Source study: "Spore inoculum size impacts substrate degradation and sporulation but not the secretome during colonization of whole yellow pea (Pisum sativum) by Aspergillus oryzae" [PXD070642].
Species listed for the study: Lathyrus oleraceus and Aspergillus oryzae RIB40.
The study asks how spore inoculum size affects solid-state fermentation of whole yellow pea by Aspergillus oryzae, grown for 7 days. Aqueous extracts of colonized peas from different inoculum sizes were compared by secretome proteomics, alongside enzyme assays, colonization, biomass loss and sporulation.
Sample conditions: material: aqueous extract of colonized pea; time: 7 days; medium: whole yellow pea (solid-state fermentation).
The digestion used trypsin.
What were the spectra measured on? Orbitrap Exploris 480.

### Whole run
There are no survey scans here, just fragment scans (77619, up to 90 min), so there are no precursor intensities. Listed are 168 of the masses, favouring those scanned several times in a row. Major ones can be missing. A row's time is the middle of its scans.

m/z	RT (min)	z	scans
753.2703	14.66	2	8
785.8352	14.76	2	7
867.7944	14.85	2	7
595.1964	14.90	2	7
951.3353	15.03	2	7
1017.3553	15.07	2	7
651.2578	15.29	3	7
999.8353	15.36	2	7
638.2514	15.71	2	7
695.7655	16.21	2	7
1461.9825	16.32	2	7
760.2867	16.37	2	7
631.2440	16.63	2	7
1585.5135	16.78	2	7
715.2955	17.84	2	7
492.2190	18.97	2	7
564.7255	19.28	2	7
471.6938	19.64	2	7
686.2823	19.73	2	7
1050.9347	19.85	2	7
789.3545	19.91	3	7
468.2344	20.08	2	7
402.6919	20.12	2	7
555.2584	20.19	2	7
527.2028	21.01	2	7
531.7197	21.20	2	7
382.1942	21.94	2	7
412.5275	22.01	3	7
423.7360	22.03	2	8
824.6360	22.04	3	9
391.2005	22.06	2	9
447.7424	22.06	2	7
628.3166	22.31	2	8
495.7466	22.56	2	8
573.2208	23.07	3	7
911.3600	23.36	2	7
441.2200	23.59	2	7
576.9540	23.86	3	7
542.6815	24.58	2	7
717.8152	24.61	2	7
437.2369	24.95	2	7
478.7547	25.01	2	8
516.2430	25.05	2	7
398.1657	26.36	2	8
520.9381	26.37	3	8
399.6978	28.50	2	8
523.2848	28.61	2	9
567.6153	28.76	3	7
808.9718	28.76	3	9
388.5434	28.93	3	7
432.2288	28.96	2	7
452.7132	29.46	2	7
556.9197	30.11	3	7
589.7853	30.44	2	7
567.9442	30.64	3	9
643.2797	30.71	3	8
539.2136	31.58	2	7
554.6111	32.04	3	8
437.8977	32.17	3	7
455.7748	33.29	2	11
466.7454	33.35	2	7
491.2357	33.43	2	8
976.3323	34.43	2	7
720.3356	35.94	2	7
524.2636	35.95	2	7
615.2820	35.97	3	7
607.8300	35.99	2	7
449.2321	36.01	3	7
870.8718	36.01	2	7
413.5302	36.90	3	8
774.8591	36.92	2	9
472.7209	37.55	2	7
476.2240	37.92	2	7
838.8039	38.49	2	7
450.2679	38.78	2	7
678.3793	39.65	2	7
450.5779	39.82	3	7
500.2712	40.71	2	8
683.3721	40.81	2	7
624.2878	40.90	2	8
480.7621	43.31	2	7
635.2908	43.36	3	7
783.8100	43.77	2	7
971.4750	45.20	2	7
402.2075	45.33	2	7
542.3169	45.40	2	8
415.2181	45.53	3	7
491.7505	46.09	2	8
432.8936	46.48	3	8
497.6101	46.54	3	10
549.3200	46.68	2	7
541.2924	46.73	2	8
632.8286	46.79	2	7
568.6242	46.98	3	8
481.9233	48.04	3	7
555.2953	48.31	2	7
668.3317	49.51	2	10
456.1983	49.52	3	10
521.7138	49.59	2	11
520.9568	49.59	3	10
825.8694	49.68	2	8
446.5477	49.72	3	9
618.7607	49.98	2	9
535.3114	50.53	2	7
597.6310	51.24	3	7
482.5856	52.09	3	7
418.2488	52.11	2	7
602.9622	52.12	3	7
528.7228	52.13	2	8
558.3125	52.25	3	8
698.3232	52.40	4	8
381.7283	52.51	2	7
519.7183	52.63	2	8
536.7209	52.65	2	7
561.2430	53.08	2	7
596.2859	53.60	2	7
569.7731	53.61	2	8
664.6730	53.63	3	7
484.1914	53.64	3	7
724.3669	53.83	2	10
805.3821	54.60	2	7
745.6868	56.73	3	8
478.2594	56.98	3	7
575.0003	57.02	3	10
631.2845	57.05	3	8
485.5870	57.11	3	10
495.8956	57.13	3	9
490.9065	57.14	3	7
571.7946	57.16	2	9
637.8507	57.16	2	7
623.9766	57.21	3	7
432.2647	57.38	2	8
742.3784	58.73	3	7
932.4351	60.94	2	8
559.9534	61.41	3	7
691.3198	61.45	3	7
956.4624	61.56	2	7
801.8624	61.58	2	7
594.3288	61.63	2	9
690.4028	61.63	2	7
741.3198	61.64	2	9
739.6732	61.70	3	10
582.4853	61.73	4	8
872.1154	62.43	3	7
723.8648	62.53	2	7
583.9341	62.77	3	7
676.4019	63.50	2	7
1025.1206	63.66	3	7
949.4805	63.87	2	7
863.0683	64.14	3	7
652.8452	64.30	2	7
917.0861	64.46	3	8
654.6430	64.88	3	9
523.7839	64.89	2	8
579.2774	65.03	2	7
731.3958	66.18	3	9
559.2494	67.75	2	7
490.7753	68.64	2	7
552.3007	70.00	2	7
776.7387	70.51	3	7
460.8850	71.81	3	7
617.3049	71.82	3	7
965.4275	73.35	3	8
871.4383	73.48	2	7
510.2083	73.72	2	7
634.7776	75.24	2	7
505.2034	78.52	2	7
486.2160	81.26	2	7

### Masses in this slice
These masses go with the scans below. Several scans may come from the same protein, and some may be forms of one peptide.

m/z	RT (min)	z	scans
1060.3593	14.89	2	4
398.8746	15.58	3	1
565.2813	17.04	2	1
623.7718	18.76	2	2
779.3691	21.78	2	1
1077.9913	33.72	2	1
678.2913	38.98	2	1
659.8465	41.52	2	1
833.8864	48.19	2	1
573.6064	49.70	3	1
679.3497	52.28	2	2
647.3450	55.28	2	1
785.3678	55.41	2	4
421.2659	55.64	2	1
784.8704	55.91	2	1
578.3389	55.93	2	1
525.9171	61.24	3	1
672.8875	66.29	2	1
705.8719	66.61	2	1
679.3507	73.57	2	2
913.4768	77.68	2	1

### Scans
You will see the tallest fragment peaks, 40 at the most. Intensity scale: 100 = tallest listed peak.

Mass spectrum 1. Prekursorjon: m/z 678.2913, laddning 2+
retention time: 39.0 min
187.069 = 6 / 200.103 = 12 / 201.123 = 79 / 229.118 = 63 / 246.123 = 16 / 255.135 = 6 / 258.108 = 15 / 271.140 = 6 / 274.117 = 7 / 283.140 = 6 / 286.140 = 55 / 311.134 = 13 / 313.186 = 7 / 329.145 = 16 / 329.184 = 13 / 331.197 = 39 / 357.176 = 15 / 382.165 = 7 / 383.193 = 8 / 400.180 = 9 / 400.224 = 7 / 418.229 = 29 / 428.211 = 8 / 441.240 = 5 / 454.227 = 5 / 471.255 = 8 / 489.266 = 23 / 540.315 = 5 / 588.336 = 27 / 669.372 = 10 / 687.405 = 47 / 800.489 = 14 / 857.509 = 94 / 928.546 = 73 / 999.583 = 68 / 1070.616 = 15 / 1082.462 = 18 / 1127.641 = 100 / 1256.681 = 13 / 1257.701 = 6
Ions assigned:
- 1082.462: y10
- 274.117: b2
- 246.123: a2
Possible peptides: {"SWGEDEVYEGGK": "about even"}
Source protein: DNA, SC005 (AO090005000767, Q2URM5), if the peptide is right

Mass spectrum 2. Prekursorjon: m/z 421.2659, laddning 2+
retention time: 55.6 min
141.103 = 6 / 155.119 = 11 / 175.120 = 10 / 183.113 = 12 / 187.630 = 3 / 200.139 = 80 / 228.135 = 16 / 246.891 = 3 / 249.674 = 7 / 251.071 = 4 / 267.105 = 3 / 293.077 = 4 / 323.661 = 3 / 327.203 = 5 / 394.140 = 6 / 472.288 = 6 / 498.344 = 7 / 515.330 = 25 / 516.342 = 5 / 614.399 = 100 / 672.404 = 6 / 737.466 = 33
Ions assigned:
- 175.120: y1
- 515.330: y4
- 614.399: y5
- 228.135: b2
- 327.203: b3
- 200.139: a2
Possible peptides: {"NIVNLLR": "more likely than not"}
Source protein: DNA, SC005 (AO090005000767, Q2URM5), if the peptide is right

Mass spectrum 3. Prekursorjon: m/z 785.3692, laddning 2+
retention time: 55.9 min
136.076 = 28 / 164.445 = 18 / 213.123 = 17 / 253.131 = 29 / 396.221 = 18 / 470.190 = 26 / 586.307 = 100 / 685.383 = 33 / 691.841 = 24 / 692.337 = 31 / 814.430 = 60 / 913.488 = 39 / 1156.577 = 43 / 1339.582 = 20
Ions assigned:
- 586.307: y5
- 685.383: y6
- 814.430: y7
- 913.488: y8
- 1156.577: y10
- 691.841: y12++
- 470.190: int(PENE)
- 692.337: y12++ M+1
Possible peptides: {"ADPENEVEVPWAGR with an M+1 precursor": "highly likely"}
Source protein: DNA, SC009 (AO090009000411, Q2UU91)

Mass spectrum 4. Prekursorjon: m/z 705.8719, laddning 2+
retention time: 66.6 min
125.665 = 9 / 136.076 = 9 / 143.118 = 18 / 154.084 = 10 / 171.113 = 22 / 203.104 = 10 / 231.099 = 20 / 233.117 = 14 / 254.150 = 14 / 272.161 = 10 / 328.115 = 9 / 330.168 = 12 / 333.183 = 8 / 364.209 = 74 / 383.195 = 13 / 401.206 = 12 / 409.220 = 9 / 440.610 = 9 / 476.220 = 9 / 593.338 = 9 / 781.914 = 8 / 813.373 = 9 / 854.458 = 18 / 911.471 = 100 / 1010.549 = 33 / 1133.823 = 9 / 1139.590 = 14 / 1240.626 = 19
Ions assigned:
- 409.220: y3
- 593.338: y5
- 854.458: y7
- 911.471: y8
- 1010.549: y9
- 1139.590: y10
- 1240.626: y11
- 171.113: b2
- 272.161: b3
- 401.206: b4
- 254.150: b3-H2O
- 383.195: b4-H2O
- 143.118: a2
- 203.104: int(TE-CO)
- 231.099: int(TE)
- 330.168: int(VTE)
Possible peptides: {"AVTEVGFNALSFR": "almost certain"}
Source protein: DNA, SC005 (AO090005000325, Q2USR3)

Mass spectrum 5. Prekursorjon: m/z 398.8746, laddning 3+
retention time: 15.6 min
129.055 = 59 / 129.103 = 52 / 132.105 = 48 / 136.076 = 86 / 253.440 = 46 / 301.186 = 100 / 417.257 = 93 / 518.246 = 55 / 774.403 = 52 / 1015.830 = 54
Ions assigned:
- 417.257: y3
- 774.403: y6
- 136.076: immonium Y
Possible peptides: {"KYEDEINKR": "more likely than not"}
Source protein: Keratin, type II cytoskeletal 1 (KRT1, P04264, Homo sapiens) (or a close relative), a common contaminant, if the peptide is right

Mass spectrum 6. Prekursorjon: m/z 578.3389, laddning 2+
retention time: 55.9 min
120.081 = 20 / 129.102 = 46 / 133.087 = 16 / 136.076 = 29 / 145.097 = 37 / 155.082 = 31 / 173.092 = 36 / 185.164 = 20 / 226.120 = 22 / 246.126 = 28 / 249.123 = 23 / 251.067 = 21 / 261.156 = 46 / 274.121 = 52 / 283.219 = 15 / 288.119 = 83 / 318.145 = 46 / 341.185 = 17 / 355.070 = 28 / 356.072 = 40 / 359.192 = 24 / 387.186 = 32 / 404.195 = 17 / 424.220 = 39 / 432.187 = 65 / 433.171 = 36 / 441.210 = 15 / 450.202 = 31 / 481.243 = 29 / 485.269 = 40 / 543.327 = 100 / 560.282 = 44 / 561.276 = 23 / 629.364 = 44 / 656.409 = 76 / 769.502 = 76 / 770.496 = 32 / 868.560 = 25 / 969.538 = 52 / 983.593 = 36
Ions assigned:
- 543.327: y5
- 656.409: y6
- 769.502: y7
- 868.560: y8
- 983.593: y9
- 173.092: b2
- 288.119: b3
- 387.186: b4
- 155.082: b2-H2O
- 145.097: a2
- 359.192: a4
Possible peptides: {"TADVILPISAR": "almost certain"}
Source protein: DNA, SC003 (AO090003000028, Q2UME8)

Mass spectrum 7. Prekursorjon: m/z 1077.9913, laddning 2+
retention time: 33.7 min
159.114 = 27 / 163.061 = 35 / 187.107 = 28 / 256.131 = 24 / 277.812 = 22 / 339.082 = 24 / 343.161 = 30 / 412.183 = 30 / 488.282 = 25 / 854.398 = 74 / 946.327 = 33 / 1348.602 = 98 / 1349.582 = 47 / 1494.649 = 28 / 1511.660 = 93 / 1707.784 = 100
Ions assigned:
- 488.282: y4
- 1348.602: y13
- 1511.660: y14
- 1707.784: y16
- 854.398: y16++
- 187.107: b2
- 1494.649: y14-NH3
- 256.131: b3-H2O
- 343.161: b4-H2O
- 159.114: a2
Possible peptides: {"SVSSSPVYGDGQTDDTANINK": "highly likely"}
Source protein: DNA, SC020 (AO090020000144, Q2U4Z2)

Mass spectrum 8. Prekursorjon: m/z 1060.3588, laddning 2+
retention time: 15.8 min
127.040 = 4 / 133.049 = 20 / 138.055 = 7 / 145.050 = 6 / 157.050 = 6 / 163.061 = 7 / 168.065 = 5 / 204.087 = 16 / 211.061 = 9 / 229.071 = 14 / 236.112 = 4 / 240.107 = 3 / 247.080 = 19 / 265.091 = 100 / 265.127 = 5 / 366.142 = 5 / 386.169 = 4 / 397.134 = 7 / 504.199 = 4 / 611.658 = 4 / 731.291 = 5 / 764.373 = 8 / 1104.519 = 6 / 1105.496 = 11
Ions assigned: no ion series assigned
Possible peptides: none found

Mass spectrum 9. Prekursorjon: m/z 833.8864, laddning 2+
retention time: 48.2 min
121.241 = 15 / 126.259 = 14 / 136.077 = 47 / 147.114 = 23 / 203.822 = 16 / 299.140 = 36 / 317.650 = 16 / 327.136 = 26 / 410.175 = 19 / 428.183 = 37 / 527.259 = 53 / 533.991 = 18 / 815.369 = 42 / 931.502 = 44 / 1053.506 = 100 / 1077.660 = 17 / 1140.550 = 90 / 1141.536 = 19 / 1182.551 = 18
Ions assigned:
- 1053.506: y8
- 1140.550: y9
- 327.136: b2
- 428.183: b3
- 527.259: b4
- 410.175: b3-H2O
- 1182.551: b10-H2O
- 299.140: a2
- 136.077: immonium Y
Possible peptides: {"YYTVSPPTYQEYR": "highly likely"}
Source protein: DNA, SC020 (AO090020000144, Q2U4Z2)

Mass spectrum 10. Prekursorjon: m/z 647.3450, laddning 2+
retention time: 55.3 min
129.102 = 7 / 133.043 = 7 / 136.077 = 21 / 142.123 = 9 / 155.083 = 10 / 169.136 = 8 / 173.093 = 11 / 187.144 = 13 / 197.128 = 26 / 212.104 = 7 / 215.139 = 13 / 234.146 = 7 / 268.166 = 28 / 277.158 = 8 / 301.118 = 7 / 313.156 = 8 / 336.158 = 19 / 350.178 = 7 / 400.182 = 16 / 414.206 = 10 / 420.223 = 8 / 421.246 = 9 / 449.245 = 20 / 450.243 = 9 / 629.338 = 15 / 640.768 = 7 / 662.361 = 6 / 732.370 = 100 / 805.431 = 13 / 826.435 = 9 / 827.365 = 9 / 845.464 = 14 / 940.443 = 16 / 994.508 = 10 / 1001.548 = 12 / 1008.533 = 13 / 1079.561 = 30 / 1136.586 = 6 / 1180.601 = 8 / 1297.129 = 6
Ions assigned:
- 420.223: y3
- 732.370: y7
- 845.464: y8
- 1008.533: y9
- 1079.561: y10
- 1180.601: y11
- 215.139: b2
- 449.245: b4
- 129.102: y1-H2O
- 197.128: b2-H2O
- 268.166: b3-H2O
- 187.144: a2
- 421.246: a4
- 155.083: int(TA-H2O)
- 173.093: int(TA)
- 277.158: int(YL)
- 336.158: int(TAY)
- 400.182: int(PSGAS)
- 136.077: immonium Y
Possible peptides: {"ITAYLPSGASWK": "almost certain"}
Source protein: DNA, SC005 (AO090005000767, Q2URM5)

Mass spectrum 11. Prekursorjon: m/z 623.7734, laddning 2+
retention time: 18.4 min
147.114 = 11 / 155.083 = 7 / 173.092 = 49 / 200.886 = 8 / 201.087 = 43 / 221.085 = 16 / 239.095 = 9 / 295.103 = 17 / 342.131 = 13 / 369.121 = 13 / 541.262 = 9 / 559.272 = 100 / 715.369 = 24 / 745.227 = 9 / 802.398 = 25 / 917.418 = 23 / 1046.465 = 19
Ions assigned:
- 147.114: y1
- 559.272: y5
- 715.369: y7
- 802.398: y8
- 917.418: y9
- 1046.465: y10
- 201.087: b2
- 541.262: y5-H2O
- 173.092: a2
- 342.131: int(PED)
Possible peptides: {"AEEDSGVPEDAK": "almost certain"}
Source protein: proline--tRNA ligase (AO090012000200, Q2UDE8)

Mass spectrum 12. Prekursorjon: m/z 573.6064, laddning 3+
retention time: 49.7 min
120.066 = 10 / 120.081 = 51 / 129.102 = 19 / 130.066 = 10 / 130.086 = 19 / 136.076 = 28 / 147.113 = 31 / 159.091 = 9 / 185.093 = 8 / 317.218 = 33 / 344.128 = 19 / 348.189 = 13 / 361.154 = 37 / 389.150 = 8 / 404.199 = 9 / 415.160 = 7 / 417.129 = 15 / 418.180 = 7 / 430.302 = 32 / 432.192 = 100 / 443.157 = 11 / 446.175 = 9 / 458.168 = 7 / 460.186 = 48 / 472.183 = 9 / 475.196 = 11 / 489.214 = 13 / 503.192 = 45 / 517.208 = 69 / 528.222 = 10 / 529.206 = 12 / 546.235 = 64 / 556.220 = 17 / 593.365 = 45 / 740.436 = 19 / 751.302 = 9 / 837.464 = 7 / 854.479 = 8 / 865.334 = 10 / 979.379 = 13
Ions assigned:
- 147.113: y1
- 317.218: y3
- 430.302: y4
- 593.365: y5
- 740.436: y6
- 854.479: y7
- 751.302: b7
- 865.334: b8
- 979.379: b9
- 129.102: y1-H2O
- 130.086: y1-NH3
- 837.464: y7-NH3
- 446.175: b4-H2O
- 185.093: a2
- 120.081: immonium F
- 136.076: immonium Y
Possible peptides: {"DPNHEGTNNFYIGIK": "almost certain"}
Source protein: DNA, SC020 (AO090020000144, Q2U4Z2)

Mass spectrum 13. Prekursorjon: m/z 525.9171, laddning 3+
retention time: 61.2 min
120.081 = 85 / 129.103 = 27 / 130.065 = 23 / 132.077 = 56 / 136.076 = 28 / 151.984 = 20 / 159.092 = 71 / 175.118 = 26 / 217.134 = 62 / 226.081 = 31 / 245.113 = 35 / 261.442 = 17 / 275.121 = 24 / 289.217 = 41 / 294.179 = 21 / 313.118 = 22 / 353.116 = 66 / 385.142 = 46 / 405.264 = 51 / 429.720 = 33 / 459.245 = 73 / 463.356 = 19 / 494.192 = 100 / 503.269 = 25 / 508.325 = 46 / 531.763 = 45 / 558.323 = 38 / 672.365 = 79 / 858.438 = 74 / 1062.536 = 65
Ions assigned:
- 175.118: y1
- 459.245: y3
- 558.323: y4
- 672.365: y5
- 858.438: y6
- 429.720: y6++
- 1062.536: y8
- 531.763: y8++
- 226.081: b2-NH3
- 120.081: immonium F
- 159.092: immonium W
Possible peptides: {"NQGDVGFWNVHFR": "almost certain"}
Source protein: DNA, SC020 (AO090020000144, Q2U4Z2)

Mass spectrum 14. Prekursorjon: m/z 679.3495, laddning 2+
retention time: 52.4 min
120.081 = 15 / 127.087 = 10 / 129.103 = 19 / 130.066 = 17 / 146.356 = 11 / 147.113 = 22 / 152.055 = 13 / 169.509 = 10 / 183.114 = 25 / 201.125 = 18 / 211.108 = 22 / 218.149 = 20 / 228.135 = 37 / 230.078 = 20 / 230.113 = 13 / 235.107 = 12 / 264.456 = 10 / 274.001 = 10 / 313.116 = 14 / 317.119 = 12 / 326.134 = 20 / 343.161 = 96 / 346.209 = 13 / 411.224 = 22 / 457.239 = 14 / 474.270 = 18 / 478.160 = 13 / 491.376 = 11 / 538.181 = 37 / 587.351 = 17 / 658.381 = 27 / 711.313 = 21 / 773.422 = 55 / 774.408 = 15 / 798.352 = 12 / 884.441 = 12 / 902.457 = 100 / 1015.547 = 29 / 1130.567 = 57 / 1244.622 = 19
Ions assigned:
- 147.113: y1
- 218.149: y2
- 346.209: y3
- 474.270: y4
- 587.351: y5
- 658.381: y6
- 773.422: y7
- 902.457: y8
- 1015.547: y9
- 1130.567: y10
- 1244.622: y11
- 228.135: b2
- 343.161: b3
- 884.441: b8
- 129.103: y1-H2O
- 201.125: y2-NH3
- 457.239: y4-NH3
- 211.108: b2-NH3
- 326.134: b3-NH3
- 230.078: int(ND)
Possible peptides: {"LNDLEDALQQAK": "almost certain"}
Source protein: Keratin, type II cytoskeletal 1 (KRT1, P04264, Homo sapiens) (or a close relative), a common contaminant

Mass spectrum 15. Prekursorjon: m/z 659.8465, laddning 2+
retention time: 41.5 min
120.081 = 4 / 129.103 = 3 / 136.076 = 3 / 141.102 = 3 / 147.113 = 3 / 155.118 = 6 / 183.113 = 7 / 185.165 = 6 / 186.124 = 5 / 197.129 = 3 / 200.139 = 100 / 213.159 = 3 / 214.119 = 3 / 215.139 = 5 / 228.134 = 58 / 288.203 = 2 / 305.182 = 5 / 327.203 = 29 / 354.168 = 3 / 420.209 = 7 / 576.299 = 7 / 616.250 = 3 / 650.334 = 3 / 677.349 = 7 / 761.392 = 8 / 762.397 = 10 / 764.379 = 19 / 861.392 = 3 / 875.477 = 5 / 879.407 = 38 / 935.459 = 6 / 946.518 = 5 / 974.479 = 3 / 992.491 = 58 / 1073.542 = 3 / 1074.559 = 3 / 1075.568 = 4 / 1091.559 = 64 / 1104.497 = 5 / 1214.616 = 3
Ions assigned:
- 147.113: y1
- 305.182: y3
- 420.209: y4
- 576.299: y6
- 677.349: y7
- 764.379: y8
- 879.407: y9
- 992.491: y10
- 1091.559: y11
- 228.134: b2
- 327.203: b3
- 129.103: y1-H2O
- 861.392: y9-H2O
- 974.479: y10-H2O
- 1073.542: y11-H2O
- 200.139: a2
- 185.165: int(IV-CO)
- 213.159: int(IV)
Possible peptides: {"NIVLDSTGVDSAK": "almost certain"}
Source protein: DNA, SC020 (AO090020000144, Q2U4Z2)

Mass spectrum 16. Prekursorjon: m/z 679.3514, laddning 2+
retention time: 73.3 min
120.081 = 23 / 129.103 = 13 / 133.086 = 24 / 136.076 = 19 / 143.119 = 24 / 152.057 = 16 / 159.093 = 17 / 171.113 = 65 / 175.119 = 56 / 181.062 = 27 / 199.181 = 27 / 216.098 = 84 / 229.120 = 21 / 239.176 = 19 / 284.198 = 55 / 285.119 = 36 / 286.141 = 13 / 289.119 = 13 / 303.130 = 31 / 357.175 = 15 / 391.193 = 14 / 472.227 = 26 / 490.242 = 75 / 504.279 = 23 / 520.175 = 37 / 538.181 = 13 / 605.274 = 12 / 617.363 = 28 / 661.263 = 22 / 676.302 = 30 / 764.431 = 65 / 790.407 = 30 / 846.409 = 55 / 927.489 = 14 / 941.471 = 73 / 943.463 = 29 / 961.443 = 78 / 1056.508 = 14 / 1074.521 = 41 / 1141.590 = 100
Ions assigned: no ion series assigned
Possible peptides: no peptide assigned

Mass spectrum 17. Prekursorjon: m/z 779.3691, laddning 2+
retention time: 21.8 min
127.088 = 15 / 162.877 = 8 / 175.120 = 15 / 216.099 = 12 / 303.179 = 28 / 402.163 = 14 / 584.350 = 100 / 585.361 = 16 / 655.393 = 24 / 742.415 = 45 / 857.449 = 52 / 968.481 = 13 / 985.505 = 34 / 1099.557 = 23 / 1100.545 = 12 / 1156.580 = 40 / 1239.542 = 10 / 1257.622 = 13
Ions assigned:
- 175.120: y1
- 303.179: y2
- 584.350: y5
- 655.393: y6
- 742.415: y7
- 857.449: y8
- 985.505: y9
- 1099.557: y10
- 1156.580: y11
- 1257.622: y12
- 402.163: b4
- 968.481: y9-NH3
- 216.099: int(NT)
Possible peptides: {"ADNTGNQDSAPAIQR": "almost certain"}
Source protein: DNA, SC020 (AO090020000144, Q2U4Z2)

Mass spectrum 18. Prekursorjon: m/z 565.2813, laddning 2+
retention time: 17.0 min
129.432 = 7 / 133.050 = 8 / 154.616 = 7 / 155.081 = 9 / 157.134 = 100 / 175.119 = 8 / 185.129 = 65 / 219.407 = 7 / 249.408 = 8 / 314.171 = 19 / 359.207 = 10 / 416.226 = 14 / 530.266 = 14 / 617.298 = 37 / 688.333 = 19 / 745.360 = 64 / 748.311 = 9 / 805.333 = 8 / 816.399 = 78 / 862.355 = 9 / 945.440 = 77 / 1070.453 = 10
Ions assigned:
- 175.119: y1
- 359.207: y3
- 416.226: y4
- 530.266: y5
- 617.298: y6
- 688.333: y7
- 745.360: y8
- 816.399: y9
- 945.440: y10
- 185.129: b2
- 314.171: b3
- 157.134: a2
- 155.081: int(GP)
Possible peptides: {"AIEAGASNGPSR": "almost certain"}
Source protein: DNA, SC020 (AO090020000144, Q2U4Z2)

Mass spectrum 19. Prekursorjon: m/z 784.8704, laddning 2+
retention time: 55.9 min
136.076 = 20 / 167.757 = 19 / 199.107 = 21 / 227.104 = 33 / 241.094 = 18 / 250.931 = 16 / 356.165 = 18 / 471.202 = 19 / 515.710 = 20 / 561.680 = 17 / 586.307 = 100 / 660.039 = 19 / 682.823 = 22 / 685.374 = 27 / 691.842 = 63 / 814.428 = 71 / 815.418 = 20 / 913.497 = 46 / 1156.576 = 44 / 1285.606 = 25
Ions assigned:
- 586.307: y5
- 685.374: y6
- 814.428: y7
- 913.497: y8
- 1156.576: y10
- 1285.606: y11
- 691.842: y12++
- 682.823: y12-H2O++
- 199.107: int(PE-CO)
- 227.104: int(PE)
Possible peptides: {"ADPENEVEVPWAGR": "almost certain"}
Source protein: DNA, SC009 (AO090009000411, Q2UU91)

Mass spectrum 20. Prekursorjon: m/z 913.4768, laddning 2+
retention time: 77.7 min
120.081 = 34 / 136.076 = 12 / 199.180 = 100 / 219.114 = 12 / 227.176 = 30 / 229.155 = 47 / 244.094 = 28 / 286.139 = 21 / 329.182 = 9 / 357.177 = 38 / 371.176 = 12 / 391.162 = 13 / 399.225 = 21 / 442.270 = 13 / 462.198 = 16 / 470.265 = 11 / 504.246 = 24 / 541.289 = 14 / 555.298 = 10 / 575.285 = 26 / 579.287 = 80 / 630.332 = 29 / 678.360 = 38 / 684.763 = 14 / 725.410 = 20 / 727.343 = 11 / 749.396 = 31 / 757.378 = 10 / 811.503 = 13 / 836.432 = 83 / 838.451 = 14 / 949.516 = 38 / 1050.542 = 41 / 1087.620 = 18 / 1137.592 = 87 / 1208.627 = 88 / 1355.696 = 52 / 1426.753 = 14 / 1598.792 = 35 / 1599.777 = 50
Ions assigned:
- 579.287: y5
- 678.360: y6
- 749.396: y7
- 836.432: y8
- 949.516: y9
- 1050.542: y10
- 1137.592: y11
- 1208.627: y12
- 1355.696: y13
- 1426.753: y14
- 1598.792: y16
- 227.176: b2
- 399.225: b4
- 470.265: b5
- 757.378: b8-H2O
- 199.180: a2
- 442.270: a5
- 219.114: int(AF)
- 244.094: int(GDA)
- 286.139: int(IGD)
- 357.177: int(IGDA)
- 391.162: int(GDAF)
- 120.081: immonium F
Possible peptides: {"IIGDAFASTISAVGNNFK with an M+1 precursor": "almost certain"}
Source protein: DNA, SC020 (AO090020000144, Q2U4Z2)

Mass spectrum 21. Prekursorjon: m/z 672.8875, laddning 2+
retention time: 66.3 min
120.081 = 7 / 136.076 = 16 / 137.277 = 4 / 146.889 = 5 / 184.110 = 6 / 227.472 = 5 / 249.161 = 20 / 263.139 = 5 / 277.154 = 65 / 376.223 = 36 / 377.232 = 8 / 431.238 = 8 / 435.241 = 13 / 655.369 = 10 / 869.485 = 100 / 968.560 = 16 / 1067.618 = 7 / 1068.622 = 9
Ions assigned:
- 431.238: y4
- 869.485: y8
- 435.241: y8++
- 968.560: y9
- 1067.618: y10
- 277.154: b2
- 376.223: b3
- 249.161: a2
- 136.076: immonium Y
- 1068.622: y10 M+1
Possible peptides: {"YLVVPVLEAGQR with an M+1 precursor": "highly likely"}
Source protein: DNA, SC005 (AO090005000767, Q2URM5)

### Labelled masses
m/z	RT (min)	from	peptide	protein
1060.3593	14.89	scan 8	unknown	-
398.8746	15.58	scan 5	KYEDEINKR (uncertain)	KRT1 of Homo sapiens (or a close relative), a contaminant, if the peptide is right
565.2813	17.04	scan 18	AIEAGASNGPSR	DNA, SC020 (Q2U4Z2)
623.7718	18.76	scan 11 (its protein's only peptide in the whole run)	AEEDSGVPEDAK	proline--tRNA ligase (Q2UDE8) (rests on one peptide)
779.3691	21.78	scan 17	ADNTGNQDSAPAIQR	DNA, SC020 (Q2U4Z2)
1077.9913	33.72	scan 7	SVSSSPVYGDGQTDDTANINK	DNA, SC020 (Q2U4Z2)
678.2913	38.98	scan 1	SWGEDEVYEGGK (uncertain)	DNA, SC005 (Q2URM5), if the peptide is right
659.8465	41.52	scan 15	NIVLDSTGVDSAK	DNA, SC020 (Q2U4Z2)
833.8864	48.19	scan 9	YYTVSPPTYQEYR	DNA, SC020 (Q2U4Z2)
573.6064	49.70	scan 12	DPNHEGTNNFYIGIK	DNA, SC020 (Q2U4Z2)
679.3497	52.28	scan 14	LNDLEDALQQAK	KRT1 of Homo sapiens (or a close relative), a contaminant
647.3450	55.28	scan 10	ITAYLPSGASWK	DNA, SC005 (Q2URM5)
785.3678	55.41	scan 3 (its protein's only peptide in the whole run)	ADPENEVEVPWAGR with an M+1 precursor	DNA, SC009 (Q2UU91) (rests on one peptide)
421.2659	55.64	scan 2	NIVNLLR (uncertain)	DNA, SC005 (Q2URM5), if the peptide is right
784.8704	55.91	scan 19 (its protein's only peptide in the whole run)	ADPENEVEVPWAGR	DNA, SC009 (Q2UU91) (rests on one peptide)
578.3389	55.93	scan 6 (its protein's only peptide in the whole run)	TADVILPISAR	DNA, SC003 (Q2UME8) (rests on one peptide)
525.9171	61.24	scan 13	NQGDVGFWNVHFR	DNA, SC020 (Q2U4Z2)
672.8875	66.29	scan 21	YLVVPVLEAGQR with an M+1 precursor	DNA, SC005 (Q2URM5)
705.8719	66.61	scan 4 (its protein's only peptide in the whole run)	AVTEVGFNALSFR	DNA, SC005 (Q2USR3) (rests on one peptide)
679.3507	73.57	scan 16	unknown	-
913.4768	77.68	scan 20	IIGDAFASTISAVGNNFK with an M+1 precursor	DNA, SC020 (Q2U4Z2)

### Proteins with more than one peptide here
- Scans 7, 9, 12, 13, 15, 17, 18 and 20: 8 peptides of DNA, SC020 (AO090020000144, Q2U4Z2). These scans cover residues 78-104, 165-192, 387-399, 408-428, 460-477 and 524-536 of its 765 residues.
- Scans 10 and 21: 2 peptides of DNA, SC005 (AO090005000767, Q2URM5). These scans cover residues 293-304 and 306-317 of its 346 residues. Scans 1 and 2 may belong here too.